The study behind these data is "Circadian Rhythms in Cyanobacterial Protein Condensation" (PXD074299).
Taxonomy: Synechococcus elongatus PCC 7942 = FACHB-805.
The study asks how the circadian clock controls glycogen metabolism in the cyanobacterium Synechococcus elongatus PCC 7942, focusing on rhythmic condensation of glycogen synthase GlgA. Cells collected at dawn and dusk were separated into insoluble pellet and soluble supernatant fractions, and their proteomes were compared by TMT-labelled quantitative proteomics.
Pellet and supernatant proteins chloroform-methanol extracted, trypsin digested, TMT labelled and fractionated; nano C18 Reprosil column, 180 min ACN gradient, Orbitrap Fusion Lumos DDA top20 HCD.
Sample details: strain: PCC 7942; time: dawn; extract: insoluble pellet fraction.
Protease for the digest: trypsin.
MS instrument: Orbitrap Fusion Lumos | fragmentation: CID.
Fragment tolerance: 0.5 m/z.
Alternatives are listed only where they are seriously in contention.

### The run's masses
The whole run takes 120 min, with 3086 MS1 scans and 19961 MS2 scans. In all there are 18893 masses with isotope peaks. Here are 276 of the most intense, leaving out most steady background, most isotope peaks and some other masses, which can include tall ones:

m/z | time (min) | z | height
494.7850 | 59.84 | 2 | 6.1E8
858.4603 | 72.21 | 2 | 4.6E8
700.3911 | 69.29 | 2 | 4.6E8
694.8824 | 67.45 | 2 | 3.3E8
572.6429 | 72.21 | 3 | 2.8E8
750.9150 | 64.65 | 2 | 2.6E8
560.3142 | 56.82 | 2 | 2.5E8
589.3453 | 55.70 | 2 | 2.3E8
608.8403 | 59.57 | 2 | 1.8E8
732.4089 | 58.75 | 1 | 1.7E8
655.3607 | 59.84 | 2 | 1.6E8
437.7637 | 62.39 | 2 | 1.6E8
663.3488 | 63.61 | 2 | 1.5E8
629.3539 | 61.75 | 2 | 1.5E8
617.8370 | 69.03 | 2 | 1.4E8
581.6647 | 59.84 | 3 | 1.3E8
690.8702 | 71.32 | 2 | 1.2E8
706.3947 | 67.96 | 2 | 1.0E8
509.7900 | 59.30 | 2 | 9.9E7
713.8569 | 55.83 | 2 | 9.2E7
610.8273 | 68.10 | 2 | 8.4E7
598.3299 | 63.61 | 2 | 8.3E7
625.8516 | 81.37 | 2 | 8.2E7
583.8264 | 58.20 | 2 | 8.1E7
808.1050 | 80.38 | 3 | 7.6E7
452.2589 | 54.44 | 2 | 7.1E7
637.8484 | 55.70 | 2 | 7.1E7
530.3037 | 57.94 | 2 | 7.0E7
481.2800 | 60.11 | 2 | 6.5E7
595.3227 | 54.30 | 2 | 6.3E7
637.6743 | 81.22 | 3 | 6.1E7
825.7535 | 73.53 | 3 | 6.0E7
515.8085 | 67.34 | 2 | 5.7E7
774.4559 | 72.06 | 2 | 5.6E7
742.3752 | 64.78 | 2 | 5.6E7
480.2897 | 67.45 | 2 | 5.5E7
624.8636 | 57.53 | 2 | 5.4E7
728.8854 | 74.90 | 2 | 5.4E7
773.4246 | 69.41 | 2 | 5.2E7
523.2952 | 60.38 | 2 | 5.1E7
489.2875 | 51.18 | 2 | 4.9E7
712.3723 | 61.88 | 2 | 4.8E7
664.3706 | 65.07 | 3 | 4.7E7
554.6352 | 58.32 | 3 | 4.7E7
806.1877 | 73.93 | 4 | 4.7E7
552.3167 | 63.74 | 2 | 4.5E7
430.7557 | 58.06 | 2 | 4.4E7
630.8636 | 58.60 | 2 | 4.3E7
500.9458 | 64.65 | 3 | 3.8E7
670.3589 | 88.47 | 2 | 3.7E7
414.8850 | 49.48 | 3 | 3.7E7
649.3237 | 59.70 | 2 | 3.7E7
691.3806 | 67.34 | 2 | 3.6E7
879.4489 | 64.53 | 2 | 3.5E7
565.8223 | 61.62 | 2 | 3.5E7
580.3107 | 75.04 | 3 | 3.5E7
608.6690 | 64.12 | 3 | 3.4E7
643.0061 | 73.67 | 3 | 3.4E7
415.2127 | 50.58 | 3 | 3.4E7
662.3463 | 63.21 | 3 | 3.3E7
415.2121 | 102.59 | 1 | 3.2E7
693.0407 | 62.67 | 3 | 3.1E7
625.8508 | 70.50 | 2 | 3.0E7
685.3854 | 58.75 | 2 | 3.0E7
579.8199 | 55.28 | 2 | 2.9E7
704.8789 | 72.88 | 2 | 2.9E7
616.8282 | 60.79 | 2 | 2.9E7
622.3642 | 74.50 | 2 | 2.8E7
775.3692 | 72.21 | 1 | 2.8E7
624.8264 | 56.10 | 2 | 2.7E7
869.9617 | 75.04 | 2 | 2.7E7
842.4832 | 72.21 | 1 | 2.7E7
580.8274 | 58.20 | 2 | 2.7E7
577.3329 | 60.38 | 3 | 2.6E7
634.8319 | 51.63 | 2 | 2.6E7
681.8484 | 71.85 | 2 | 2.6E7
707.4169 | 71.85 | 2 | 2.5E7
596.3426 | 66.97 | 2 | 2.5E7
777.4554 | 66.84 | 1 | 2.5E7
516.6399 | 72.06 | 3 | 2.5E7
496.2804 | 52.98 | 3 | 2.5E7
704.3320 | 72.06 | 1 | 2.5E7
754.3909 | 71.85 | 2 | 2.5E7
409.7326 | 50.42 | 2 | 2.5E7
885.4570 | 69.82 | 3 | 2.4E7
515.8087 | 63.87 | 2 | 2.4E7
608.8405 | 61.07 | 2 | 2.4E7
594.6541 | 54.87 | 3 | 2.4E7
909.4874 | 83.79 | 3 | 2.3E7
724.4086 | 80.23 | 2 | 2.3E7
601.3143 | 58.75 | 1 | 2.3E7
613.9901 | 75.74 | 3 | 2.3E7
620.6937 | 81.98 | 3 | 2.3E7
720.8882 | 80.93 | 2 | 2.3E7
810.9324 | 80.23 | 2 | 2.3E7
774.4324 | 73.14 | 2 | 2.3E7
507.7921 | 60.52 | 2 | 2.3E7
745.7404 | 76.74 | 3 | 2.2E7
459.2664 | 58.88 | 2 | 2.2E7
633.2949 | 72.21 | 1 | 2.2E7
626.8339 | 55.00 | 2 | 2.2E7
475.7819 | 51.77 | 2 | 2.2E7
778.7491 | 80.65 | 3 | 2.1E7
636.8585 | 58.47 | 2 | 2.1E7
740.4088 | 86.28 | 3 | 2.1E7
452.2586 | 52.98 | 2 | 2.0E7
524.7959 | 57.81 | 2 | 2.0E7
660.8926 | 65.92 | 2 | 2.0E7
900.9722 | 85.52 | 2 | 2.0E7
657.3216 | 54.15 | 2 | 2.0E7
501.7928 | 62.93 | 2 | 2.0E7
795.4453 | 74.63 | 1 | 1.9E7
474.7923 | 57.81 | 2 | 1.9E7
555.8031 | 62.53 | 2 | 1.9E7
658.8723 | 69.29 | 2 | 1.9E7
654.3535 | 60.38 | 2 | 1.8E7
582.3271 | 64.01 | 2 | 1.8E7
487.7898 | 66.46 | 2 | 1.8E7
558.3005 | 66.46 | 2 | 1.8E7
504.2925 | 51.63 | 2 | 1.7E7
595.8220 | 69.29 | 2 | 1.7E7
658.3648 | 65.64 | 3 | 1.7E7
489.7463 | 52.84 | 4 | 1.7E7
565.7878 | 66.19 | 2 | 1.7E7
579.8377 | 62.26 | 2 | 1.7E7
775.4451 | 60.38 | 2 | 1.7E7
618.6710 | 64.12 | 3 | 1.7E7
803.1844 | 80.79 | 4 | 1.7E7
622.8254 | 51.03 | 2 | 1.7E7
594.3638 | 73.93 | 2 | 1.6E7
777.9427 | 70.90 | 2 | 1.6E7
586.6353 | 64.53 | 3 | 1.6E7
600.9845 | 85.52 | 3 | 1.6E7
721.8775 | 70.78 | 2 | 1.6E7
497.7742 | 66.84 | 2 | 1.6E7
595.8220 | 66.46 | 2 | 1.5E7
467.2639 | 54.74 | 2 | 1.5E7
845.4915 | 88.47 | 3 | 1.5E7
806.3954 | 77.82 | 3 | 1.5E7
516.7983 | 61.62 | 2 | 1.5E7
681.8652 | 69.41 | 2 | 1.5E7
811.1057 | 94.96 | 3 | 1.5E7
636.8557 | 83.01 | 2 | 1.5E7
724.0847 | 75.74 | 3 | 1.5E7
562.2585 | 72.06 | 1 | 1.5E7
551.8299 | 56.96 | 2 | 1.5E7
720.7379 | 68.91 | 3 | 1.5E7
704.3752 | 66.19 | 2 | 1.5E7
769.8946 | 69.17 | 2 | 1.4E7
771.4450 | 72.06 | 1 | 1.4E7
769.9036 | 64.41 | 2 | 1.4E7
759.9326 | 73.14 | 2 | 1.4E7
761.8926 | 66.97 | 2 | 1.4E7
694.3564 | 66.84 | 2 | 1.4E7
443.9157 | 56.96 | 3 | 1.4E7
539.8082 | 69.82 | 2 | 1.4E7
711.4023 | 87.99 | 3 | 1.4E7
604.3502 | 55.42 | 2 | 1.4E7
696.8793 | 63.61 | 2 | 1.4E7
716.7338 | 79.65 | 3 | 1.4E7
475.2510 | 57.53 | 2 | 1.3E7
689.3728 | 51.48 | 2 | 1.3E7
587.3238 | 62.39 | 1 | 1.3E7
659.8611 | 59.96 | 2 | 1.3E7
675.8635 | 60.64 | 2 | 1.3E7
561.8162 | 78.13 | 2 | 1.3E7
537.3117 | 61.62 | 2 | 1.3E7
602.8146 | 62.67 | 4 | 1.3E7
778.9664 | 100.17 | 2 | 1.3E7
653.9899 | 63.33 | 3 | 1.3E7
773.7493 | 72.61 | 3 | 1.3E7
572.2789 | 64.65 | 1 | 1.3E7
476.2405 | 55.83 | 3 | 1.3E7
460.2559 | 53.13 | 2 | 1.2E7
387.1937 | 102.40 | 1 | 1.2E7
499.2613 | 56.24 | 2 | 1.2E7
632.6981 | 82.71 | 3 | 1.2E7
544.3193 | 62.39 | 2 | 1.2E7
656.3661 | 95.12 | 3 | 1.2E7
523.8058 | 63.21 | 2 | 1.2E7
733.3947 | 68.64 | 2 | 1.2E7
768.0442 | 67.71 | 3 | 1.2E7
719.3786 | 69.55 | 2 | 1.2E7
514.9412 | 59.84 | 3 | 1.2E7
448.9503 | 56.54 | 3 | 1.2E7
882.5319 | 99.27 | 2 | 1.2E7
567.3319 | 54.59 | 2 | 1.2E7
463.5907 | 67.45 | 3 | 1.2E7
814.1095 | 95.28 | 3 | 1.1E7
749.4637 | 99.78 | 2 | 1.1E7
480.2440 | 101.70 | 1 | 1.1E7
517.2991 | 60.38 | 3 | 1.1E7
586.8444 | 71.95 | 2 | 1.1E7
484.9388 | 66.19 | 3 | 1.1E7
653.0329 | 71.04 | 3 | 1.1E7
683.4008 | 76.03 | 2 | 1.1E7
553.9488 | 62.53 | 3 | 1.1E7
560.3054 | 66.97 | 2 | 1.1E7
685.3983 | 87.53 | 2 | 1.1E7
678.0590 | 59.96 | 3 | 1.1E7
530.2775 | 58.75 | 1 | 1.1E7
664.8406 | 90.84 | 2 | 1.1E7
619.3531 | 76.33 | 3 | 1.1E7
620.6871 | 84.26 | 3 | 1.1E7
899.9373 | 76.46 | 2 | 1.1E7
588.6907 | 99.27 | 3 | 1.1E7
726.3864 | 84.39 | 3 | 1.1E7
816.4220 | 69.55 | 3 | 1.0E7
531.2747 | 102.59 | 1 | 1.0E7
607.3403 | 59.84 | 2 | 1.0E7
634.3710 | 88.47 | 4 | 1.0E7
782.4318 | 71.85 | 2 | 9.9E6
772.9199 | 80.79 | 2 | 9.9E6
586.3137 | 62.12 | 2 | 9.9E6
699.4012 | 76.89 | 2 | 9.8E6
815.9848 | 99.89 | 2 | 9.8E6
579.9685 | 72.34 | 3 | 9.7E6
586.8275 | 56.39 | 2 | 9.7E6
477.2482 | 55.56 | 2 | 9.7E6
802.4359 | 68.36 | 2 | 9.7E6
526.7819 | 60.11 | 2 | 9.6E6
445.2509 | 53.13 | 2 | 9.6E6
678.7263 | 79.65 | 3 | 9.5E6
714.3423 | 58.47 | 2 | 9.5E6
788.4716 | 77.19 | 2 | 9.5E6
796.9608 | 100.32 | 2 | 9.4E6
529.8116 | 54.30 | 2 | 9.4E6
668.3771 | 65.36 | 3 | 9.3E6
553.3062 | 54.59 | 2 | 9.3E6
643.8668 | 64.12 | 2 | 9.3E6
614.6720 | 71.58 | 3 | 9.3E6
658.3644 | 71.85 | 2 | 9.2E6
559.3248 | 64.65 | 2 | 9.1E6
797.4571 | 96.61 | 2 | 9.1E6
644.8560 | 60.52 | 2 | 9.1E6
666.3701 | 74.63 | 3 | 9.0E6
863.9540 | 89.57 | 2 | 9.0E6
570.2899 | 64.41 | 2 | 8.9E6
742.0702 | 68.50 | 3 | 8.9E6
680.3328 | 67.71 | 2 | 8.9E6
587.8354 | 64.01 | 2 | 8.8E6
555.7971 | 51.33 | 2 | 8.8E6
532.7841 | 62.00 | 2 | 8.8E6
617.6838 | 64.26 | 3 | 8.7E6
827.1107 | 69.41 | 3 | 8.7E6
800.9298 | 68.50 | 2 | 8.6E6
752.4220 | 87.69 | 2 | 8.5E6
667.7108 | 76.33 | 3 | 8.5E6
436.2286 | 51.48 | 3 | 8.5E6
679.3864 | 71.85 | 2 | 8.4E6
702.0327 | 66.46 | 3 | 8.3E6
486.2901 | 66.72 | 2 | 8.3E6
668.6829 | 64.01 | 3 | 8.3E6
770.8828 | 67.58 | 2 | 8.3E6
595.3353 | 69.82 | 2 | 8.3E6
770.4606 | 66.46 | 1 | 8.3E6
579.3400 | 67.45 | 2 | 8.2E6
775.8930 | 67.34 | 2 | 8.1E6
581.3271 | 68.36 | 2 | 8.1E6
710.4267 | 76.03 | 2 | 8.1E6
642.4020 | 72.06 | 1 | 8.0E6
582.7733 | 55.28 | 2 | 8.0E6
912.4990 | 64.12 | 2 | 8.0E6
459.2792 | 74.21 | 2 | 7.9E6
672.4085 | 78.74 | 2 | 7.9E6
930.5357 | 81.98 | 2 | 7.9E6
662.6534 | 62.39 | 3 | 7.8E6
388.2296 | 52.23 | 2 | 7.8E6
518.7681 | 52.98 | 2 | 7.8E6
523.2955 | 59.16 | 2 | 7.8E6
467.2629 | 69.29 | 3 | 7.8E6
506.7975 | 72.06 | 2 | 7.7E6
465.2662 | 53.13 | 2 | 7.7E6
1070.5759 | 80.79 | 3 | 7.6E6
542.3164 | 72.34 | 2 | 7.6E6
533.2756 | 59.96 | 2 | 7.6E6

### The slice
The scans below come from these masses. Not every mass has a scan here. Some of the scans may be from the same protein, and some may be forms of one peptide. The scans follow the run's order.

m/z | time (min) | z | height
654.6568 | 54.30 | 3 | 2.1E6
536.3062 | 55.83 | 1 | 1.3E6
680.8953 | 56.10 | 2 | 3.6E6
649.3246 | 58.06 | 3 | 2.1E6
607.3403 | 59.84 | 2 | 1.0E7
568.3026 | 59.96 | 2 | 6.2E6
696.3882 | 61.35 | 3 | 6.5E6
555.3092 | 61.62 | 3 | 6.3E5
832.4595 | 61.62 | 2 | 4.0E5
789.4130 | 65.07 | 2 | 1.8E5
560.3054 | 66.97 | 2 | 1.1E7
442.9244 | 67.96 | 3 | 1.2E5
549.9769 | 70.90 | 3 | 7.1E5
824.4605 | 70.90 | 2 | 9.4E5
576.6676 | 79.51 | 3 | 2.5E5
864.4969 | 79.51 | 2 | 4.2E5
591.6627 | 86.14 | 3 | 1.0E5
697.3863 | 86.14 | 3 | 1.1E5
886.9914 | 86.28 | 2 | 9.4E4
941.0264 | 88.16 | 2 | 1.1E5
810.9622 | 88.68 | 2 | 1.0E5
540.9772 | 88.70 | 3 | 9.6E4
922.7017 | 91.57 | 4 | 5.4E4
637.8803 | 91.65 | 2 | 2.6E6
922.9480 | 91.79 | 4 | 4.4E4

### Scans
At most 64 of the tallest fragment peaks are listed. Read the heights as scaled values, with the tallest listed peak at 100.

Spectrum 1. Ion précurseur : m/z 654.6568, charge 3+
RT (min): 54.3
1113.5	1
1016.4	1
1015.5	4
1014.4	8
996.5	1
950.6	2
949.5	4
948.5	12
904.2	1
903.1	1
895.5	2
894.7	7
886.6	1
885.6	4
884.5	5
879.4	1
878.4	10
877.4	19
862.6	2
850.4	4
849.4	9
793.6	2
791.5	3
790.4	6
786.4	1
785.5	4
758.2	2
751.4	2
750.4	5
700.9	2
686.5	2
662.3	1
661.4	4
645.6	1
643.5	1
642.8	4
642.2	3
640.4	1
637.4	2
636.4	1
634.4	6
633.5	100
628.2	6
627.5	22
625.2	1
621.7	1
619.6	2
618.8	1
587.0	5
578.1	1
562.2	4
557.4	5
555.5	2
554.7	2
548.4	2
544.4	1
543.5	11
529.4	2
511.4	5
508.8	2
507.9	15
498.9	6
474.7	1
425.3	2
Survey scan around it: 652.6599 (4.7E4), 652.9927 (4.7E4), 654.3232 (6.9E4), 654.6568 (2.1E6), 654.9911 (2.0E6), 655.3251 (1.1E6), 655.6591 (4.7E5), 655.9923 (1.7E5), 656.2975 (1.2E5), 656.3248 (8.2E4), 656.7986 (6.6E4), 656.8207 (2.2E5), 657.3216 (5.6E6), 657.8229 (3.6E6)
Fragment ions: 562.2 is y5; 661.4 is y6; 790.4 is y7; 877.4 is y8; 1014.4 is y9; 507.9 is y9²⁺; 557.4 is y10²⁺; 750.4 is b6; 849.4 is b7; 948.5 is b8; 543.5 is b9²⁺; 587.0 is b10²⁺; 700.9 is b12²⁺; 894.7 is b16²⁺; 662.3 is y6 isotope; 751.4 is b6 isotope; 791.5 is y7 isotope; 850.4 is b7 isotope; 878.4 is y8 isotope; 949.5 is b8 isotope; 1015.5 is y9 isotope
Candidate: [TMT6plex]-M[Oxidation]SAGTGVVHSEVNASDR
Reliability: confident

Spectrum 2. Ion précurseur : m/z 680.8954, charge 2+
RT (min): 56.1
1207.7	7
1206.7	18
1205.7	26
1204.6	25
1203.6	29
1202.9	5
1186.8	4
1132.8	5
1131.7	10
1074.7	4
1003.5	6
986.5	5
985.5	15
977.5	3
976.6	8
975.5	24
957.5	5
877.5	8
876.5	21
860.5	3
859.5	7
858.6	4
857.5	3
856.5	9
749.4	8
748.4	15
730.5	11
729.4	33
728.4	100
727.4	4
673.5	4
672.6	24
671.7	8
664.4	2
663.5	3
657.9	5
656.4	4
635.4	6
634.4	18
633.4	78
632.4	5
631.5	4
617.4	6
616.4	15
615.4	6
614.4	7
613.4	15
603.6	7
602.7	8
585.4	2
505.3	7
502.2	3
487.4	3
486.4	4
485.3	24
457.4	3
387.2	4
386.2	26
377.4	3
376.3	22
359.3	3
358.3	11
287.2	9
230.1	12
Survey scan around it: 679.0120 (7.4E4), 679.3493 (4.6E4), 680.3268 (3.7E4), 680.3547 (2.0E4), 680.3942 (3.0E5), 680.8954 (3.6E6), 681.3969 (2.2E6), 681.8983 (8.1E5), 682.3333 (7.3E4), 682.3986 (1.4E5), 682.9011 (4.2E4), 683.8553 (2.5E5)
Fragment ions: 376.3 is y1; 505.3 is y2; 633.4 is y3; 748.4 is y4; 876.5 is y5; 975.5 is y6; 1074.7 is y7; 287.2 is b1; 386.2 is b2; 485.3 is b3; 613.4 is b4; 728.4 is b5; 856.5 is b6; 985.5 is b7; 616.4 is y3-NH3; 859.5 is y5-NH3; 457.4 is a3; 585.4 is a4; 358.3 is a2 or y1-H2O; 671.7 is precursor-H2O²⁺; 377.4 is y1 isotope; 387.2 is b2 isotope; 486.4 is b3 isotope; 614.4 is b4 isotope; 617.4 is y3-NH3 isotope; 634.4 is y3 isotope; 729.4 is b5 isotope; 749.4 is y4 isotope; 857.5 is b6 isotope; 860.5 is y5-NH3 isotope; 877.5 is y5 isotope; 976.6 is y6 isotope; 986.5 is b7 isotope
Candidate: [TMT6plex]-GVVQDQEK[TMT6plex]
Reliability: confident

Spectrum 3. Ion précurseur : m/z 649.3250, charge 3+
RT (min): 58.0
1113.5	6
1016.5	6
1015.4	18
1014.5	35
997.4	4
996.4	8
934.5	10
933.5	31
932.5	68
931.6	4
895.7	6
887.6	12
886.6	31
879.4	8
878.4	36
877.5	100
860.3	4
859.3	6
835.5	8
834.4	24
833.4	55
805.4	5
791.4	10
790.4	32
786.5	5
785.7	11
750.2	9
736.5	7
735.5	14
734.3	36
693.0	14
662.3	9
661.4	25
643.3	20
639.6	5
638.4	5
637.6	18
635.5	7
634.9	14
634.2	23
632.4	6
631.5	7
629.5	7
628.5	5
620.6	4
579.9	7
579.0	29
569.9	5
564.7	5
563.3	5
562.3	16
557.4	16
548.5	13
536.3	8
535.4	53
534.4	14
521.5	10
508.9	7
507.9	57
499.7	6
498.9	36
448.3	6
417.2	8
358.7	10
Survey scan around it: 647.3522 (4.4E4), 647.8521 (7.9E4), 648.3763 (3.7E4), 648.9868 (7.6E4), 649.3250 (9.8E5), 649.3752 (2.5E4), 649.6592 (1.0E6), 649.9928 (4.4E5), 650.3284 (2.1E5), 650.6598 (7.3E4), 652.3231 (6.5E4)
Relative to scan 1, the neutral mass is about 16.00 Da lighter. Shared peaks include that scan's y5, y6, y7, y8, y9, y9²⁺ and y10²⁺. Shifted by that mass, divided by the ion's charge: that scan's b6 to 734.3, b7 to 833.4, b8 to 932.5, b9²⁺ to 535.4, b10²⁺ to 579.0.
Fragment ions: 562.3 is y5; 661.4 is y6; 790.4 is y7; 877.5 is y8; 1014.5 is y9; 507.9 is y9²⁺; 1113.5 is y10; 557.4 is y10²⁺; 635.5 is y12²⁺; 734.3 is b6; 833.4 is b7; 932.5 is b8; 535.4 is b9²⁺; 579.0 is b10²⁺; 693.0 is b12²⁺; 785.7 is b14²⁺; 886.6 is b16²⁺; 569.9 is b10-H2O²⁺; 750.2 is y15²⁺ or b13²⁺; 563.3 is y5 isotope; 662.3 is y6 isotope; 735.5 is b6 isotope; 791.4 is y7 isotope; 834.4 is b7 isotope; 878.4 is y8 isotope; 933.5 is b8 isotope; 1015.4 is y9 isotope
Candidate: [TMT6plex]-MSAGTGVVHSEVNASDR
Reliability: confident

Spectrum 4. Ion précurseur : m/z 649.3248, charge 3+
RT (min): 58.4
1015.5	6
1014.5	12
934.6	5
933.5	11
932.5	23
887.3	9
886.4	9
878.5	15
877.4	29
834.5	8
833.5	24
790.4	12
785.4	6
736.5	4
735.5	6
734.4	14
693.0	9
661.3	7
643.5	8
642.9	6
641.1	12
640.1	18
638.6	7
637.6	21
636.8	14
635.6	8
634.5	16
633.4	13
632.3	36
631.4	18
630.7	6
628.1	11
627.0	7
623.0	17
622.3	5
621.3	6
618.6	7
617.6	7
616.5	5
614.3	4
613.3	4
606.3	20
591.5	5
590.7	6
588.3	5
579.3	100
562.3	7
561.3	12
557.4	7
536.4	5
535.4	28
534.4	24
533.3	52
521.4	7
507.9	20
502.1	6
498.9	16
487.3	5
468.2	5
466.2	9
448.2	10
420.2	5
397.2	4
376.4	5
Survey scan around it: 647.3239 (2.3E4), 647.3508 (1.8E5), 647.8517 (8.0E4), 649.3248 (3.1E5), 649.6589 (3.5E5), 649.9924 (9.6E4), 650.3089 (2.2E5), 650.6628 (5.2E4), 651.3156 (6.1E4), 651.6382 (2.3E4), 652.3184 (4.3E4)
Same precursor as scan 3 and at about the same time. Recurring here: scan 3's b14²⁺, b16²⁺, y6, y7, y8, y9, y9²⁺ and y10²⁺.
Fragment ions: 448.2 is y4; 661.3 is y6; 790.4 is y7; 877.4 is y8; 1014.5 is y9; 507.9 is y9²⁺; 557.4 is y10²⁺; 734.4 is b6; 833.5 is b7; 932.5 is b8; 535.4 is b9²⁺; 579.3 is b10²⁺; 693.0 is b12²⁺; 785.4 is b14²⁺; 886.4 is b16²⁺; 498.9 is y9-H2O²⁺; 634.5 is b11-H2O²⁺; 420.2 is a2; 735.5 is b6 isotope; 834.5 is b7 isotope; 878.5 is y8 isotope; 933.5 is b8 isotope; 1015.5 is y9 isotope
Candidate: [TMT6plex]-MSAGTGVVHSEVNASDR
Reliability: confident

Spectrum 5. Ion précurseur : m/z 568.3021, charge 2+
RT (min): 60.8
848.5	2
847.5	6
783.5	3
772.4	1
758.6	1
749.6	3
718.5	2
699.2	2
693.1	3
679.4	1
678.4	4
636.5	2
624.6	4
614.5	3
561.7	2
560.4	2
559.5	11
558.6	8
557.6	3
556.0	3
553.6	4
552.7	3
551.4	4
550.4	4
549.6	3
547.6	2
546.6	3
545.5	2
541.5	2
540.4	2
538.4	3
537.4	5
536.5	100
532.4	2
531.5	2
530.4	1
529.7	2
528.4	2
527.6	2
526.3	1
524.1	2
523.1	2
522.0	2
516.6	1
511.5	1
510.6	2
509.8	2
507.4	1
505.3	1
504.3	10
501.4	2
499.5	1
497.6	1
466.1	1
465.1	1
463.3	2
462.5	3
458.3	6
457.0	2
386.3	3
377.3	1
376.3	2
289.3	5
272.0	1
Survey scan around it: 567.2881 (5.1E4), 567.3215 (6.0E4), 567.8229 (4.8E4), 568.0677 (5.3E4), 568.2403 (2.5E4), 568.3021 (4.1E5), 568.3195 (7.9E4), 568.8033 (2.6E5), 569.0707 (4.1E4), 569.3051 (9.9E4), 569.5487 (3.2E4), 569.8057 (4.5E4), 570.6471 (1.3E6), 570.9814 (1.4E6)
Fragment ions: 289.3 is y2; 678.4 is y5; 458.3 is b2; 847.5 is b5; 559.5 is precursor-H2O²⁺; 679.4 is y5 isotope; 848.5 is b5 isotope
Candidate: [TMT6plex]-IDM[Oxidation]IENR
Reliability: probable

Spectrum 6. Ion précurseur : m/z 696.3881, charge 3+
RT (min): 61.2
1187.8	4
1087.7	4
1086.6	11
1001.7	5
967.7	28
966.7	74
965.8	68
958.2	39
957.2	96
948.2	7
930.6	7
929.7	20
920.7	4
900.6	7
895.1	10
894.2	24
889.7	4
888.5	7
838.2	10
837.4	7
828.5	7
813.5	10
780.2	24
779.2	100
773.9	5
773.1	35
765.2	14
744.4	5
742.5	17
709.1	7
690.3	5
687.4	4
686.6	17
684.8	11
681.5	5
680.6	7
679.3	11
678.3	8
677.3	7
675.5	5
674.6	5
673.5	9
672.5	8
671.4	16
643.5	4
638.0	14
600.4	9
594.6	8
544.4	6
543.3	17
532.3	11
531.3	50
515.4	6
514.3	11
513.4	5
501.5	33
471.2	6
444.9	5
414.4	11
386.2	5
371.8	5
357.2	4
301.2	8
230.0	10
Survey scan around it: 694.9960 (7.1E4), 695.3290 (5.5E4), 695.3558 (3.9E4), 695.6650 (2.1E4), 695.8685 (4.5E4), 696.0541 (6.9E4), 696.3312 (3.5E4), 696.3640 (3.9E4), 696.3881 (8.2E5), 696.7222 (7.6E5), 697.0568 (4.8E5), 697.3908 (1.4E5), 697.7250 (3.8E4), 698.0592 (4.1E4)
Fragment ions: 531.3 is y5; 888.5 is y6; 444.9 is y6²⁺; 1001.7 is y7; 501.5 is y7²⁺; 1187.8 is y9; 594.6 is y9²⁺; 638.0 is y10²⁺; 673.5 is y11²⁺; 709.1 is y12²⁺; 744.4 is y13²⁺; 773.1 is y14²⁺; 894.2 is y16²⁺; 301.2 is b1; 414.4 is b2; 543.3 is b3; 600.4 is b4; 671.4 is b5; 742.5 is b6; 813.5 is b7; 900.6 is b8; 1086.6 is b10; 779.2 is b12²⁺; 957.2 is b16²⁺; 513.4 is y5-H2O; 514.3 is y5-NH3; 828.5 is y15-H2O²⁺; 643.5 is a5; 532.3 is y5 isotope; 544.4 is b3 isotope; 672.5 is b5 isotope; 889.7 is y6 isotope; 1087.7 is b10 isotope
Candidate: [TMT6plex]-AIEGAAASGELK[TMT6plex]PGSDR
Reliability: confident

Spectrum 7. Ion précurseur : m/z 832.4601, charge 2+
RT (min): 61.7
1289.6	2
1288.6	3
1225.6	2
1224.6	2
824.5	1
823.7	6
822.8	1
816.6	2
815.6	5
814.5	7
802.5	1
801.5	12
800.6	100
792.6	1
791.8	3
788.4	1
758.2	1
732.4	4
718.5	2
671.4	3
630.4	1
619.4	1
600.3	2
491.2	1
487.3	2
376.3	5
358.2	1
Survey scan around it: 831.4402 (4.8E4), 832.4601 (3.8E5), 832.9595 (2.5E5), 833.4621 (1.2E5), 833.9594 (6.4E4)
Fragment ions: 376.3 is y1; 619.4 is y3; 718.5 is y4; 487.3 is b2; 671.4 is b4; 823.7 is precursor-H2O²⁺
Candidate: [TMT6plex]-QELAQM[Oxidation]VQDK[TMT6plex]
Reliability: probable

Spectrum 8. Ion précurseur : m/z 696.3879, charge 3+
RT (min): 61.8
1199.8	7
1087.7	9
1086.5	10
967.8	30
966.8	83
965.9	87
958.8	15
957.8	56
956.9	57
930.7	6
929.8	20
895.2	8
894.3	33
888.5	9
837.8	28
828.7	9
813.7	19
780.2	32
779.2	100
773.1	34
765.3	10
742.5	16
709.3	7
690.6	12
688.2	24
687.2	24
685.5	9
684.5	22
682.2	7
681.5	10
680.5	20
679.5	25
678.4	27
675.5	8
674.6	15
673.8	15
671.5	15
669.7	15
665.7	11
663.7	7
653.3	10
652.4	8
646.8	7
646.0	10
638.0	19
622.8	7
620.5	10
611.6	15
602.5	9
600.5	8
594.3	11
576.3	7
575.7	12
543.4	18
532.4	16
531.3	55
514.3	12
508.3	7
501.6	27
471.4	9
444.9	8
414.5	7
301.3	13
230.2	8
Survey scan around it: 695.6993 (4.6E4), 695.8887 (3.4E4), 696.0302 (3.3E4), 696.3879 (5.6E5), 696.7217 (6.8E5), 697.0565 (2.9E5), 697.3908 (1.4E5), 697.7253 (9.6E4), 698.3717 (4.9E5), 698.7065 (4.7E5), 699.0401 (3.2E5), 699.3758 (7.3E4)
The same precursor as scan 6. Shared peaks include scan 6's y6²⁺, y7²⁺, y9²⁺, y10²⁺, y11²⁺, y12²⁺, y14²⁺ and y16²⁺.
Fragment ions: 531.3 is y5; 888.5 is y6; 444.9 is y6²⁺; 501.6 is y7²⁺; 594.3 is y9²⁺; 638.0 is y10²⁺; 673.8 is y11²⁺; 709.3 is y12²⁺; 773.1 is y14²⁺; 837.8 is y15²⁺; 894.3 is y16²⁺; 301.3 is b1; 414.5 is b2; 543.4 is b3; 671.5 is b5; 742.5 is b6; 813.7 is b7; 1086.5 is b10; 1199.8 is b11; 779.2 is b12²⁺; 956.9 is b16²⁺; 514.3 is y5-NH3; 828.7 is y15-H2O²⁺; 600.5 is b11²⁺ or b4; 690.6 is precursor-H2O³⁺; 532.4 is y5 isotope
Candidate: [TMT6plex]-AIEGAAASGELK[TMT6plex]PGSDR
Reliability: confident

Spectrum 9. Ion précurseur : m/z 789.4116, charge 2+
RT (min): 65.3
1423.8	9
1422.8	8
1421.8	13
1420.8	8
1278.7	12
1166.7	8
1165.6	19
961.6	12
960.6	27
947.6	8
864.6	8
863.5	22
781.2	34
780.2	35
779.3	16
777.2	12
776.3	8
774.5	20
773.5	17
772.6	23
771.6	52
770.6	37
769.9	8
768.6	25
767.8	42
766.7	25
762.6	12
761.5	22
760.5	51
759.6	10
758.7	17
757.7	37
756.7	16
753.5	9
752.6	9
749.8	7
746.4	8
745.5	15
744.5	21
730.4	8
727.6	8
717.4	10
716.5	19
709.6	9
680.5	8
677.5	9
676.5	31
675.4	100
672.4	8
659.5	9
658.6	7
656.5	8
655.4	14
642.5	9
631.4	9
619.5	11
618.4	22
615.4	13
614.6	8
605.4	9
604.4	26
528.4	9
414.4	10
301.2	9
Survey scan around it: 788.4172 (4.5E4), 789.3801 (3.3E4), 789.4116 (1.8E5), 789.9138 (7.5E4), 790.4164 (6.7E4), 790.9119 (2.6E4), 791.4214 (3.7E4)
Fragment ions: 631.4 is y5; 760.5 is y6; 960.6 is y8; 618.4 is b3; 947.6 is b6; 614.6 is y5-NH3; 780.2 is precursor-H2O²⁺; 619.5 is b3 isotope; 761.5 is y6 isotope; 961.6 is y8 isotope
Candidate: [TMT6plex]-C[Carbamidomethyl]LDSIEQQTVR
Reliability: probable

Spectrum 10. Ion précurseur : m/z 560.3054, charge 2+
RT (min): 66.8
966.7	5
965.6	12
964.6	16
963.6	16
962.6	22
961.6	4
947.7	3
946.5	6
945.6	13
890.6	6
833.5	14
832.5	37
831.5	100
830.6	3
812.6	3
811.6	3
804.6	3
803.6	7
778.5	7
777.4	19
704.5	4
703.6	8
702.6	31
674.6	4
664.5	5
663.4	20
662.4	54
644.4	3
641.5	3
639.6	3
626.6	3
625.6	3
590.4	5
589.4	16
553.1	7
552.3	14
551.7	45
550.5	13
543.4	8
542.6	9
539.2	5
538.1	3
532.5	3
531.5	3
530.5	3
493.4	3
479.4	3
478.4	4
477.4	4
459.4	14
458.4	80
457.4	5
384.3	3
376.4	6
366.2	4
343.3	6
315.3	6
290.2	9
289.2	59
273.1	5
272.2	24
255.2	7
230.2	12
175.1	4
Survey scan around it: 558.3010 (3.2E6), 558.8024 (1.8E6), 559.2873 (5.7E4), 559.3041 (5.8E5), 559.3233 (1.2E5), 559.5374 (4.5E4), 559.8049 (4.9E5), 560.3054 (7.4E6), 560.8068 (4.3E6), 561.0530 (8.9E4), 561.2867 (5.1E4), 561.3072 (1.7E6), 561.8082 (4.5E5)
Against scan 5, this peptide measures about 15.99 Da lighter. The peaks in common include scan 5's b2 and y2. Moved by the same mass: scan 5's b5 to 831.5, y5 to 662.4.
Fragment ions: 175.1 is y1; 289.2 is y2; 662.4 is y5; 777.4 is y6; 343.3 is b1; 458.4 is b2; 589.4 is b3; 702.6 is b4; 831.5 is b5; 945.6 is b6; 272.2 is y2-NH3; 644.4 is y5-H2O; 315.3 is a1; 551.7 is precursor-H2O²⁺; 459.4 is b2 isotope; 590.4 is b3 isotope; 663.4 is y5 isotope; 703.6 is b4 isotope; 778.5 is y6 isotope; 832.5 is b5 isotope; 946.5 is b6 isotope
Candidate: [TMT6plex]-IDMIENR
Reliability: confident

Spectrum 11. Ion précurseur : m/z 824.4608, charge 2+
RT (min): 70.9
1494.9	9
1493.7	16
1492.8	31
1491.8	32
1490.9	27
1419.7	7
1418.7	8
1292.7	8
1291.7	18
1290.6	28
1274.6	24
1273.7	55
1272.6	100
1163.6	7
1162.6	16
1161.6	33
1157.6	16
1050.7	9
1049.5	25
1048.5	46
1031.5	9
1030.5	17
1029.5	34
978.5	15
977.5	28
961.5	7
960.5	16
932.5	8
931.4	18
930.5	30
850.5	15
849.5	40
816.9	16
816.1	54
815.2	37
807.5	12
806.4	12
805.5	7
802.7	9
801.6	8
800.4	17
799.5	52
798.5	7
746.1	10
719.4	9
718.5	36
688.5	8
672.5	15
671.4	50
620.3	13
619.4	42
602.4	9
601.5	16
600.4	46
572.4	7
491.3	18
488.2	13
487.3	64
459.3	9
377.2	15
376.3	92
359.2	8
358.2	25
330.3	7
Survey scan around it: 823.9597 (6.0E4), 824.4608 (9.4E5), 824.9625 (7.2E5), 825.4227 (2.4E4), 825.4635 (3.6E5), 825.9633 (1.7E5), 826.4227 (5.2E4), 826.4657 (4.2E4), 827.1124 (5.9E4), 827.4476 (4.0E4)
Compared with scan 7, the neutral mass is about 16.00 Da lighter. Recurring here: that scan's b2, b4, y1, y3 and y4.
Fragment ions: 376.3 is y1; 491.3 is y2; 619.4 is y3; 718.5 is y4; 849.5 is y5; 977.5 is y6; 1048.5 is y7; 1161.6 is y8; 1290.6 is y9; 358.2 is b1; 487.3 is b2; 600.4 is b3; 671.4 is b4; 799.5 is b5; 930.5 is b6; 1029.5 is b7; 1157.6 is b8; 1272.6 is b9; 960.5 is y6-NH3; 330.3 is a1; 459.3 is a2; 572.4 is a3; 815.2 is precursor-H2O²⁺; 377.2 is y1 isotope; 488.2 is b2 isotope; 601.5 is b3 isotope; 620.3 is y3 isotope; 672.5 is b4 isotope; 719.4 is y4 isotope; 800.4 is b5 isotope; 850.5 is y5 isotope; 931.4 is b6 isotope; 961.5 is y6-NH3 isotope; 978.5 is y6 isotope; 1049.5 is y7 isotope; 1162.6 is y8 isotope; 1273.7 is b9 isotope; 1291.7 is y9 isotope
Candidate: [TMT6plex]-QELAQMVQDK[TMT6plex]
Reliability: confident

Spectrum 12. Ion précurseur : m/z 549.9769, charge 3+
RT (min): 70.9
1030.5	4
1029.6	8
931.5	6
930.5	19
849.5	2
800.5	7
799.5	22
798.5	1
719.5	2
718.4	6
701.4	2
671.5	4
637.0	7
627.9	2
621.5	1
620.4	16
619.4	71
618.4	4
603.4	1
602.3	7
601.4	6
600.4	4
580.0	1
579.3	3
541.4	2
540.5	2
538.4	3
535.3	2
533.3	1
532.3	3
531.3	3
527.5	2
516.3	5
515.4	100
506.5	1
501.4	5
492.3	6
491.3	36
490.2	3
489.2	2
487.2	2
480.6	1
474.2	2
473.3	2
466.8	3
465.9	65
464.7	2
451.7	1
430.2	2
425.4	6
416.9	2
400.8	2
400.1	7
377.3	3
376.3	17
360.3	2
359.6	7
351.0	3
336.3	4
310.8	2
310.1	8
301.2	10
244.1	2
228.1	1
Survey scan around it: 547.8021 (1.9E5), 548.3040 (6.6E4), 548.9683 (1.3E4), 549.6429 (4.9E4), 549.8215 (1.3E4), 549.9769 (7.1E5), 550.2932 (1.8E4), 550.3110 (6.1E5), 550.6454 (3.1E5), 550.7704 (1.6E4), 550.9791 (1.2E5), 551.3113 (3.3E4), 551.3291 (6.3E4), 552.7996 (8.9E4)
Same neutral mass as scan 11, in a different charge state and at about the same time. Shared peaks include that scan's b5, b6, b7, y1, y2, y3, y4 and y5.
Fragment ions: 376.3 is y1; 491.3 is y2; 619.4 is y3; 718.4 is y4; 849.5 is y5; 425.4 is y5²⁺; 489.2 is y6²⁺; 600.4 is b3; 671.5 is b4; 799.5 is b5; 930.5 is b6; 465.9 is b6²⁺; 1029.6 is b7; 515.4 is b7²⁺; 579.3 is b8²⁺; 473.3 is y2-H2O; 601.4 is y3-H2O; 602.3 is y3-NH3; 701.4 is y4-NH3; 377.3 is y1 isotope; 492.3 is y2 isotope; 603.4 is y3-NH3 isotope; 620.4 is y3 isotope; 719.5 is y4 isotope; 800.5 is b5 isotope; 931.5 is b6 isotope
Candidate: [TMT6plex]-QELAQMVQDK[TMT6plex]
Reliability: confident

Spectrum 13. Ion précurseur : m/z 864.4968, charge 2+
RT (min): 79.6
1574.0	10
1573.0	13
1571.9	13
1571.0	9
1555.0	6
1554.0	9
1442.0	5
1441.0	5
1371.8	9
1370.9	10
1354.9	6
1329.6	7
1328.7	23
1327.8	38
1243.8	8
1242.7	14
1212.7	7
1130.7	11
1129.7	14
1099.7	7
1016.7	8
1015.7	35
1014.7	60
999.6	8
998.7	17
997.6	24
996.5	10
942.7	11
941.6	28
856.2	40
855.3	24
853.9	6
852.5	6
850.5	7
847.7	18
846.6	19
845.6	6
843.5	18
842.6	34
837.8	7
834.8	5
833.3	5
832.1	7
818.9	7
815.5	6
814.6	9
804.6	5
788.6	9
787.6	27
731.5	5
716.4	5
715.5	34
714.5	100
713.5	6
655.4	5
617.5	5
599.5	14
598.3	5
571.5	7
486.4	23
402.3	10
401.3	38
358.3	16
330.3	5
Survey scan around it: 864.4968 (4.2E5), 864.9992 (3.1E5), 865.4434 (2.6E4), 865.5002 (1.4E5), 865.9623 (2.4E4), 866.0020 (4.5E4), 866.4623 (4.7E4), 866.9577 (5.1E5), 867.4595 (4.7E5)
Fragment ions: 401.3 is y3; 787.6 is y7; 1014.7 is y9; 1129.7 is y10; 1242.7 is y11; 1370.9 is y12; 358.3 is b1; 486.4 is b2; 599.5 is b3; 714.5 is b4; 842.6 is b5; 941.6 is b6; 1099.7 is b8; 1212.7 is b9; 1327.8 is b10; 1441.0 is b11; 1554.0 is b12; 713.5 is y6-NH3; 997.6 is y9-NH3; 330.3 is a1; 571.5 is a3; 814.6 is a5; 855.3 is precursor-H2O²⁺; 402.3 is y3 isotope; 715.5 is b4 isotope; 788.6 is y7 isotope; 843.5 is b5 isotope; 942.7 is b6 isotope; 1015.7 is y9 isotope; 1130.7 is y10 isotope; 1243.8 is y11 isotope; 1328.7 is b10 isotope; 1371.8 is y12 isotope; 1442.0 is b11 isotope; 1555.0 is b12 isotope
Candidate: [TMT6plex]-QQLDQVGTLDLLR
Reliability: confident

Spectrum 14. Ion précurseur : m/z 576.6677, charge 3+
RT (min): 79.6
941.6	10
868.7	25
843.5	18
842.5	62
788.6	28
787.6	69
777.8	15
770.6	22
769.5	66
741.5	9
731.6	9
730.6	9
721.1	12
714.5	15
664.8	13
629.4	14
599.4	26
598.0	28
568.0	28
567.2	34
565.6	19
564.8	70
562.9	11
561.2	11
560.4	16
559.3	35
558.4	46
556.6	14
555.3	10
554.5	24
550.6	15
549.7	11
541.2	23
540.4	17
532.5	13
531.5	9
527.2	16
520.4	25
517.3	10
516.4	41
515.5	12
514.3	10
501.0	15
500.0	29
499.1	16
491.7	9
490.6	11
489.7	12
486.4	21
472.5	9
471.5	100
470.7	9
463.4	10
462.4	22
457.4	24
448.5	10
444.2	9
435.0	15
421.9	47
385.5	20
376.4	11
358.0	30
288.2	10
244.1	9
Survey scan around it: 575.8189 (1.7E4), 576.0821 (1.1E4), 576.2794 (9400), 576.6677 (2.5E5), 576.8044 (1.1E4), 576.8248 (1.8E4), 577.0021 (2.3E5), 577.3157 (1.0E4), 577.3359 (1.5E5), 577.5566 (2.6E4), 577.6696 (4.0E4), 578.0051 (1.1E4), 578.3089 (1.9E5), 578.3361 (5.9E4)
Same neutral mass as scan 13, at another charge and at about the same time. The peaks in common include that scan's b2, b3, b4, b5, b6 and y7.
Fragment ions: 288.2 is y2; 516.4 is y4; 629.4 is y5; 730.6 is y6; 787.6 is y7; 444.2 is y8²⁺; 486.4 is b2; 599.4 is b3; 714.5 is b4; 842.5 is b5; 421.9 is b5²⁺; 941.6 is b6; 471.5 is b6²⁺; 500.0 is b7²⁺; 550.6 is b8²⁺; 664.8 is b10²⁺; 721.1 is b11²⁺; 777.8 is b12²⁺; 517.3 is y4 isotope; 788.6 is y7 isotope; 843.5 is b5 isotope
Candidate: [TMT6plex]-QQLDQVGTLDLLR
Reliability: confident

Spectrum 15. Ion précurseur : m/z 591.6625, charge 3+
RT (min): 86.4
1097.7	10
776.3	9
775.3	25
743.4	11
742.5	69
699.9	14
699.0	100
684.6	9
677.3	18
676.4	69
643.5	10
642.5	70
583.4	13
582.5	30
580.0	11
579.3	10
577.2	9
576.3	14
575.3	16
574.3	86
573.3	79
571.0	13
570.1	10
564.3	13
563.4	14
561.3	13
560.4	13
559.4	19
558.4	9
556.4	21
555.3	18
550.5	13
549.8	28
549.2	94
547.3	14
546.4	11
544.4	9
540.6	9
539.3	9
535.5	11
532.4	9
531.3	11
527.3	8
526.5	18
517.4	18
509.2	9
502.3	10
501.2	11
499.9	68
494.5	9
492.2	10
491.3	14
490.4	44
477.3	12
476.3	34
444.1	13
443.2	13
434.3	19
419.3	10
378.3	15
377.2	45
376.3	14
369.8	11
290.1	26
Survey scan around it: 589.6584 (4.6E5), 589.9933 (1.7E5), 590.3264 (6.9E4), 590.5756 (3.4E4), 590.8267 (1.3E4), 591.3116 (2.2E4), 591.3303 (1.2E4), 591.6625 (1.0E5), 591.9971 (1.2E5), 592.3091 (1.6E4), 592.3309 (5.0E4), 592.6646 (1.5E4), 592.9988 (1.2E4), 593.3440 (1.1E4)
Fragment ions: 290.1 is y2; 377.2 is y3; 490.4 is y4; 676.4 is y5; 775.3 is y6; 443.2 is b7²⁺; 499.9 is b8²⁺; 1097.7 is b9; 549.2 is b9²⁺; 642.5 is b10²⁺; 699.0 is b11²⁺; 742.5 is b12²⁺; 509.2 is y8²⁺ or b3-H2O; 378.3 is y3 isotope; 491.3 is y4 isotope; 677.3 is y5 isotope; 776.3 is y6 isotope
Candidate: [TMT6plex]-SPLAGTELVWLSDR
Reliability: confident

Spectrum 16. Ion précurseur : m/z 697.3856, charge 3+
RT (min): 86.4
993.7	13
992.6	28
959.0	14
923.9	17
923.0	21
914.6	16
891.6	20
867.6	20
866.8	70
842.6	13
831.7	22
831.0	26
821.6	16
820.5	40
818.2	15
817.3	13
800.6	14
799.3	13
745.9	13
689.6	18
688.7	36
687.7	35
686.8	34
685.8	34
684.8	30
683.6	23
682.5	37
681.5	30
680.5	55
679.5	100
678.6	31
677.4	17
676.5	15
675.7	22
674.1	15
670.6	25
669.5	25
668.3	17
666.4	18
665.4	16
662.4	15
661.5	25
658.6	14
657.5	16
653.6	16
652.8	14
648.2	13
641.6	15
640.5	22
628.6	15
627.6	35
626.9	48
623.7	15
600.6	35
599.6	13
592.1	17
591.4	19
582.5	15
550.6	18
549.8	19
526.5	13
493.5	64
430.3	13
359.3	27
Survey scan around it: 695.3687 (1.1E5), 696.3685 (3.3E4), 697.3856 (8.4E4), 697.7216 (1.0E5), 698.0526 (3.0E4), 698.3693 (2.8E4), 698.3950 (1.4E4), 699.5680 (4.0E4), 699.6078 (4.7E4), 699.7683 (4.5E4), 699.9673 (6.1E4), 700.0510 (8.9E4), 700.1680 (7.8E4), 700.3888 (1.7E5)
Fragment ions: 359.3 is y3; 657.5 is y6; 820.5 is y7; 891.6 is y8; 992.6 is y9; 800.6 is b6; 914.6 is b7; 549.8 is b9²⁺; 600.6 is b10²⁺; 866.8 is b15²⁺; 669.5 is b5-H2O; 430.3 is y4 or b2; 831.0 is y16²⁺ or b14²⁺; 821.6 is y7 isotope; 993.7 is y9 isotope
Candidate: [TMT6plex]-AEAN[Deamidated]ALNAITAYNLALAR
Reliability: possible
Other possibilities: [TMT6plex]-AEANALN[Deamidated]AITAYNLALAR, unlikely
The fragments leave the site open.

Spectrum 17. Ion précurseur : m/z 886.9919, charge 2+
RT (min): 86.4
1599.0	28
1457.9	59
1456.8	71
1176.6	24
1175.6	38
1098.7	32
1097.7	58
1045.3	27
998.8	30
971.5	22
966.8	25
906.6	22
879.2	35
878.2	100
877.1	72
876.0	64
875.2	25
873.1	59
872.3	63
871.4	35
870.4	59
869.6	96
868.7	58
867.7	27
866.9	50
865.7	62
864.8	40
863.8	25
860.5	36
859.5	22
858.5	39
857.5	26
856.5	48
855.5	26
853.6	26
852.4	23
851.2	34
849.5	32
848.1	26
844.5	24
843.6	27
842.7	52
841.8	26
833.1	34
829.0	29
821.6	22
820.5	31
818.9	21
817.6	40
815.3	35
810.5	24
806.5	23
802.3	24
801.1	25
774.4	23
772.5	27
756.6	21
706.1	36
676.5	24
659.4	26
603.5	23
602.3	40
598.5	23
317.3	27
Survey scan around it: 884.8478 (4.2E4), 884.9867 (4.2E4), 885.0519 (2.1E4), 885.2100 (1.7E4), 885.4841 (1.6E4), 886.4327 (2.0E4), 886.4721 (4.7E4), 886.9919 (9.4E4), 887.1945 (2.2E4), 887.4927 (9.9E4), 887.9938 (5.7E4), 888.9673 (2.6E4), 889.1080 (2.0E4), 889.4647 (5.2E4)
Fragment ions: 676.5 is y5; 1175.6 is y10; 1456.8 is y13; 317.3 is b1; 598.5 is b4; 756.6 is b6; 998.8 is b8; 1097.7 is b9; 1599.0 is b13; 659.4 is y5-NH3; 878.2 is precursor-H2O²⁺; 1098.7 is b9 isotope; 1176.6 is y10 isotope; 1457.9 is y13 isotope
Candidate: [TMT6plex]-SPLAGTELVWLSDR
Reliability: probable

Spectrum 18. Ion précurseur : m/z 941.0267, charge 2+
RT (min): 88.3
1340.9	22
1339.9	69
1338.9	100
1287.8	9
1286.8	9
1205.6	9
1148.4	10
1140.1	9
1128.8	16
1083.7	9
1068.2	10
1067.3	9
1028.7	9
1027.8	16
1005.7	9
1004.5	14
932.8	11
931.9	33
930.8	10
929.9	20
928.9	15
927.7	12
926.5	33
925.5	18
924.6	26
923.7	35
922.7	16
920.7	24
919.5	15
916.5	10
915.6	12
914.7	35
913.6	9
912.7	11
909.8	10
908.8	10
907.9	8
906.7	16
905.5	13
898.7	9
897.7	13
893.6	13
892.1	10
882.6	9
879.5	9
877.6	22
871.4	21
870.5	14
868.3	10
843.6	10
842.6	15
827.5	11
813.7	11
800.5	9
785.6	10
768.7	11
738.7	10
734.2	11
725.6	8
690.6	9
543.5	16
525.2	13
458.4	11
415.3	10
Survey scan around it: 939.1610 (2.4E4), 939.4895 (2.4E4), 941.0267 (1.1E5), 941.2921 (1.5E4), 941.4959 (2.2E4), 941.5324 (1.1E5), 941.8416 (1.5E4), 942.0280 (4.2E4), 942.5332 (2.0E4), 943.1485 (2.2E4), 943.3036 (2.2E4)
Fragment ions: 785.6 is y7; 914.7 is y8; 1027.8 is y9; 1128.8 is y10; 1338.9 is y12; 734.2 is y13²⁺; 415.3 is b4; 543.5 is b5; 931.9 is precursor-H2O²⁺; 915.6 is y8 isotope; 1028.7 is y9 isotope; 1339.9 is y12 isotope
Candidate: TEALQPLTLEQALNLAR
Reliability: likely

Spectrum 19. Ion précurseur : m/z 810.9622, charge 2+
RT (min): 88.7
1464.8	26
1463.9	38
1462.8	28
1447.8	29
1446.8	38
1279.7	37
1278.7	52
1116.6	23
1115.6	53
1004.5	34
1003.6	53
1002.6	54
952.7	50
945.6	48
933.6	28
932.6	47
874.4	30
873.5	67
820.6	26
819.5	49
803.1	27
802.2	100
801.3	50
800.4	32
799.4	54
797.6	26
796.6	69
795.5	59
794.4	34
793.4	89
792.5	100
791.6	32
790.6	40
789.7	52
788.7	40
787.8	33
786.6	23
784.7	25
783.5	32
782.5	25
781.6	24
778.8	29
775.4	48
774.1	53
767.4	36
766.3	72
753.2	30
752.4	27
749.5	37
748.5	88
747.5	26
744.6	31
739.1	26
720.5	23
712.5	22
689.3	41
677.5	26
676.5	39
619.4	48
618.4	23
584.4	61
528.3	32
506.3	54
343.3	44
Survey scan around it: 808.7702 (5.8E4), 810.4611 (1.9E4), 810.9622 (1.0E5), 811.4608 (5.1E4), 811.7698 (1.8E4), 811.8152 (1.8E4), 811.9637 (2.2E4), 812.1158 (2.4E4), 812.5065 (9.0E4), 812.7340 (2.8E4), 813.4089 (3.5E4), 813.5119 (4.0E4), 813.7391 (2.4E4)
Fragment ions: 618.4 is y6; 689.3 is y7; 873.5 is y9; 1002.6 is y10; 1115.6 is y11; 1278.7 is y12; 343.3 is b1; 506.3 is b2; 619.4 is b3; 748.5 is b4; 819.5 is b5; 932.6 is b6; 1446.8 is b12; 720.5 is a4; 802.2 is precursor-H2O²⁺; 749.5 is b4 isotope; 820.6 is b5 isotope; 874.4 is y9 isotope; 933.6 is b6 isotope; 1116.6 is y11 isotope; 1279.7 is y12 isotope; 1447.8 is b12 isotope
Candidate: [TMT6plex]-LYLEAIASGALDR
Reliability: confident

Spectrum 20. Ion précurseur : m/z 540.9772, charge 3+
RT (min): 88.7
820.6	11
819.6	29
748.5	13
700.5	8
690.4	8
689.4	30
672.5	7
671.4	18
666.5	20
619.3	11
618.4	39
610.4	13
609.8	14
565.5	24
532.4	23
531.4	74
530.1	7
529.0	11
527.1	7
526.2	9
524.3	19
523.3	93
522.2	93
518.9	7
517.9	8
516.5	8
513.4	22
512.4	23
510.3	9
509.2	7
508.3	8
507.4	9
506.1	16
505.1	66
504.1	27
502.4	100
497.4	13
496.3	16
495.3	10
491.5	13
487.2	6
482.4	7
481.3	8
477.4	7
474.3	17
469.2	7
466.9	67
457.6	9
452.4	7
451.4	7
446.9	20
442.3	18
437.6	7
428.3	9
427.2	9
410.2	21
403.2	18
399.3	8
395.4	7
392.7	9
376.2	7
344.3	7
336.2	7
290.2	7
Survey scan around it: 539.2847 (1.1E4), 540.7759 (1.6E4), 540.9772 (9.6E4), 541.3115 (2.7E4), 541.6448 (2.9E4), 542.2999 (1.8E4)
The same neutral mass as scan 19, at another charge and at about the same time. The peaks in common include scan 19's b4, b5, y6 and y7.
Fragment ions: 290.2 is y2; 403.2 is y3; 474.3 is y4; 531.4 is y5; 618.4 is y6; 689.4 is y7; 437.6 is y9²⁺; 748.5 is b4; 819.6 is b5; 466.9 is b6²⁺; 502.4 is b7²⁺; 666.5 is b11²⁺; 336.2 is y7-H2O²⁺; 565.5 is b9-H2O²⁺; 532.4 is y5 isotope; 690.4 is y7 isotope; 820.6 is b5 isotope
Candidate: [TMT6plex]-LYLEAIASGALDR
Reliability: confident

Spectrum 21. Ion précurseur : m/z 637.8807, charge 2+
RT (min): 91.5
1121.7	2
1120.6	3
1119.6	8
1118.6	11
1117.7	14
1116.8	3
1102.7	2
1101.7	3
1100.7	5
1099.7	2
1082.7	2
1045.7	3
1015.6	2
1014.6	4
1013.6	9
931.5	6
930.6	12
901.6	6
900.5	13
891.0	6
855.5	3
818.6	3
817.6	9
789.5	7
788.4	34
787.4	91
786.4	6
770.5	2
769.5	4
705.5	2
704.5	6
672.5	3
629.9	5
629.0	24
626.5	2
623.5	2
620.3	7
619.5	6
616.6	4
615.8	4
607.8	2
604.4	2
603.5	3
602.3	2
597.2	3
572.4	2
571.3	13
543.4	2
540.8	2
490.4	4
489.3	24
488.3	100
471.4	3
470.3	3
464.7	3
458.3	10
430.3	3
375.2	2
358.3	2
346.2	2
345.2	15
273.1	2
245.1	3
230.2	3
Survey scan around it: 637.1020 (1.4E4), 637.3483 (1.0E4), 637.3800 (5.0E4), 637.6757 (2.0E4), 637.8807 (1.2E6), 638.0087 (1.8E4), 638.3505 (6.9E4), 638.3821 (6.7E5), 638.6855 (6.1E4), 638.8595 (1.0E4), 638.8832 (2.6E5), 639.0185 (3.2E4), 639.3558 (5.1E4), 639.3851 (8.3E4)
Fragment ions: 488.3 is y4; 603.5 is y5; 704.5 is y6; 817.6 is y7; 930.6 is y8; 345.2 is b1; 458.3 is b2; 571.3 is b3; 672.5 is b4; 787.4 is b5; 900.5 is b6; 1013.6 is b7; 1100.7 is b8; 245.1 is y2-NH3; 470.3 is y4-H2O; 769.5 is b5-H2O; 1082.7 is b8-H2O; 430.3 is a2; 543.4 is a3; 629.0 is precursor-H2O²⁺; 489.3 is y4 isotope; 572.4 is b3 isotope; 705.5 is y6 isotope; 770.5 is b5-H2O isotope; 788.4 is b5 isotope; 818.6 is y7 isotope; 901.6 is b6 isotope; 931.5 is y8 isotope; 1014.6 is b7 isotope; 1101.7 is b8 isotope
Candidate: [TMT6plex]-DLLTDLLSR
Reliability: confident

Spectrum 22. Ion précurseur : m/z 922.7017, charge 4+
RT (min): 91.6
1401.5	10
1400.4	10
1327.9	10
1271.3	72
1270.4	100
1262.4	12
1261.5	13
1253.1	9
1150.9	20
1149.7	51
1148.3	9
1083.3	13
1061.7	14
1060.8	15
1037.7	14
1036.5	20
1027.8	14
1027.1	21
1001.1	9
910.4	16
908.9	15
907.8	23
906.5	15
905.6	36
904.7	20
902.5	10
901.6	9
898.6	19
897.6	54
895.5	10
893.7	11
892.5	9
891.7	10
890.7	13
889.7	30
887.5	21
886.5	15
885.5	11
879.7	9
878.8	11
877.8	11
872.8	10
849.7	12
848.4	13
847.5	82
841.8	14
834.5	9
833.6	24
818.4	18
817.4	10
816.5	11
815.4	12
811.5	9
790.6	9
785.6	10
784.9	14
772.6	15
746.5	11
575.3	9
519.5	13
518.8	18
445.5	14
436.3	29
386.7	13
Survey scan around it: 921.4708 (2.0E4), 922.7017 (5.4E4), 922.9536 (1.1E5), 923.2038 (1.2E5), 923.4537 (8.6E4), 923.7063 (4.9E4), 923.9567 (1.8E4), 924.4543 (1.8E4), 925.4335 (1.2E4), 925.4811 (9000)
Fragment ions: 1027.1 is y22²⁺; 1148.3 is y24²⁺; 1270.4 is y26²⁺; 847.5 is y26³⁺; 1400.4 is y28²⁺; 790.6 is b6; 889.7 is b7; 1036.5 is b8; 1149.7 is b9; 1060.8 is b19²⁺; 897.6 is y9 or y19²⁺; 890.7 is b7 isotope; 1037.7 is b8 isotope; 1150.9 is b9 isotope
Candidate: [TMT6plex]-LAGFATVFLPFNQGSDPGAPDC[Carbamidomethyl]GAGNPVSSASGHR
Reliability: possible

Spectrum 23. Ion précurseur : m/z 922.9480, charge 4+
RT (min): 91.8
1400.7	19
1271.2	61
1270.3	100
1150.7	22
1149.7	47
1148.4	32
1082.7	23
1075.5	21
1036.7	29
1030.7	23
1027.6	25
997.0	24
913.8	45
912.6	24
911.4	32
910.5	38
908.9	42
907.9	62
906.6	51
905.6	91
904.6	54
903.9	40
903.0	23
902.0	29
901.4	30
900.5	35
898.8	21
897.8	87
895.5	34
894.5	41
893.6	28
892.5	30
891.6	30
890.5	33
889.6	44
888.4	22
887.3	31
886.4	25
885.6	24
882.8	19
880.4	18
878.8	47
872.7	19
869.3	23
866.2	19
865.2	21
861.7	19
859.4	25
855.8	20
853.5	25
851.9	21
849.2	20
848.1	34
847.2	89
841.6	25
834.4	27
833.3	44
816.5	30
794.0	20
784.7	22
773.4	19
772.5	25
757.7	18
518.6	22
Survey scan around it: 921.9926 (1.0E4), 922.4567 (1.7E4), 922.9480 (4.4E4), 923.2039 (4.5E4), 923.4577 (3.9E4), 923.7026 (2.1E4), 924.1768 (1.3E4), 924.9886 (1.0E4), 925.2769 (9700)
Fragment ions: 897.8 is y19²⁺; 1148.4 is y24²⁺; 1400.7 is y28²⁺; 889.6 is b7; 1036.7 is b8; 1149.7 is b9; 997.0 is b17²⁺; 880.4 is y9-NH3; 772.5 is b6-H2O; 1150.7 is b9 isotope
Candidate: [TMT6plex]-LAGFATVFLPFN[Deamidated]QGSDPGAPDC[Carbamidomethyl]GAGNPVSSASGHR
Reliability: unlikely
Other possibilities: [TMT6plex]-LAGFATVFLPFNQGSDPGAPDC[Carbamidomethyl]GAGN[Deamidated]PVSSASGHR, unlikely
The fragments leave the site open.

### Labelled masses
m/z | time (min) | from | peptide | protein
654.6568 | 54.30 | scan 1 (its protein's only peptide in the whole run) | [TMT6plex]-M[Oxidation]SAGTGVVHSEVNASDR | Pirin-like (Q31MJ3) (rests on one peptide)
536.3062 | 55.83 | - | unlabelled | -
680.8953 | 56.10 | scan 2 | [TMT6plex]-GVVQDQEK[TMT6plex] | DEAD/DEAH box helicase-like (Q31PC4)
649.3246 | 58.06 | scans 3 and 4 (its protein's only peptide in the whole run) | [TMT6plex]-MSAGTGVVHSEVNASDR | Pirin-like (Q31MJ3) (rests on one peptide)
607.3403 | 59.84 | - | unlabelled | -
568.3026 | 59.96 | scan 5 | [TMT6plex]-IDM[Oxidation]IENR | argG
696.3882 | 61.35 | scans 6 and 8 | [TMT6plex]-AIEGAAASGELK[TMT6plex]PGSDR | queA
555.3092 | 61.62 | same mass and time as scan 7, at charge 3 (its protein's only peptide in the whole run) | [TMT6plex]-QELAQM[Oxidation]VQDK[TMT6plex] | pur6 (rests on one peptide)
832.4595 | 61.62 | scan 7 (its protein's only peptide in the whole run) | [TMT6plex]-QELAQM[Oxidation]VQDK[TMT6plex] | pur6 (rests on one peptide)
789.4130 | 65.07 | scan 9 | [TMT6plex]-C[Carbamidomethyl]LDSIEQQTVR | Probable glycosly transferase (Q31LL2)
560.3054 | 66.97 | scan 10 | [TMT6plex]-IDMIENR | argG
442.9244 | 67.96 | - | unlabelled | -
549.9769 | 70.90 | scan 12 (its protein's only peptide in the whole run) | [TMT6plex]-QELAQMVQDK[TMT6plex] | pur6 (rests on one peptide)
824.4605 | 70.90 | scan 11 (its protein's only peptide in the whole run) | [TMT6plex]-QELAQMVQDK[TMT6plex] | pur6 (rests on one peptide)
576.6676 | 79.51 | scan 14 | [TMT6plex]-QQLDQVGTLDLLR | DEAD/DEAH box helicase-like (Q31PC4)
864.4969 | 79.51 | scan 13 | [TMT6plex]-QQLDQVGTLDLLR | DEAD/DEAH box helicase-like (Q31PC4)
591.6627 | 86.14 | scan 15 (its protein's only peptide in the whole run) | [TMT6plex]-SPLAGTELVWLSDR | peptidoglycan lytic exotransglycosylase (Q31R95) (rests on one peptide)
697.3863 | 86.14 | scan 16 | [TMT6plex]-AEAN[Deamidated]ALNAITAYNLALAR (site uncertain) | Outer membrane efflux protein (Q31MC8)
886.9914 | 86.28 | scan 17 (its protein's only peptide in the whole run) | [TMT6plex]-SPLAGTELVWLSDR | peptidoglycan lytic exotransglycosylase (Q31R95) (rests on one peptide)
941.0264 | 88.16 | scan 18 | TEALQPLTLEQALNLAR (uncertain) | Outer membrane efflux protein (Q31MC8), if the peptide is right
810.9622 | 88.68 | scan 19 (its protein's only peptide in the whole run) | [TMT6plex]-LYLEAIASGALDR | Glycosyl transferase (Q31KV2) (rests on one peptide)
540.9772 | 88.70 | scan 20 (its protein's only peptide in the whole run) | [TMT6plex]-LYLEAIASGALDR | Glycosyl transferase (Q31KV2) (rests on one peptide)
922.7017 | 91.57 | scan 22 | [TMT6plex]-LAGFATVFLPFNQGSDPGAPDC[Carbamidomethyl]GAGNPVSSASGHR (uncertain) | DEAD/DEAH box helicase-like (Q31PC4), if the peptide is right
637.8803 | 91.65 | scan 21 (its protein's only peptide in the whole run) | [TMT6plex]-DLLTDLLSR | Restriction endonuclease type IV Mrr domain-containing protein (Q31Q77) (rests on one peptide)
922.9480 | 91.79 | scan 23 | [TMT6plex]-LAGFATVFLPFN[Deamidated]QGSDPGAPDC[Carbamidomethyl]GAGNPVSSASGHR (only a guess) | DEAD/DEAH box helicase-like (Q31PC4), if the peptide is right

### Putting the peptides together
- Scans 2, 13 and 14: 2 peptides of DEAD/DEAH box helicase-like (Synpcc7942_1065, Q31PC4). These scans cover residues 76-88 and 922-929 of its 1039 residues. Scans 22 and 23 may belong here too.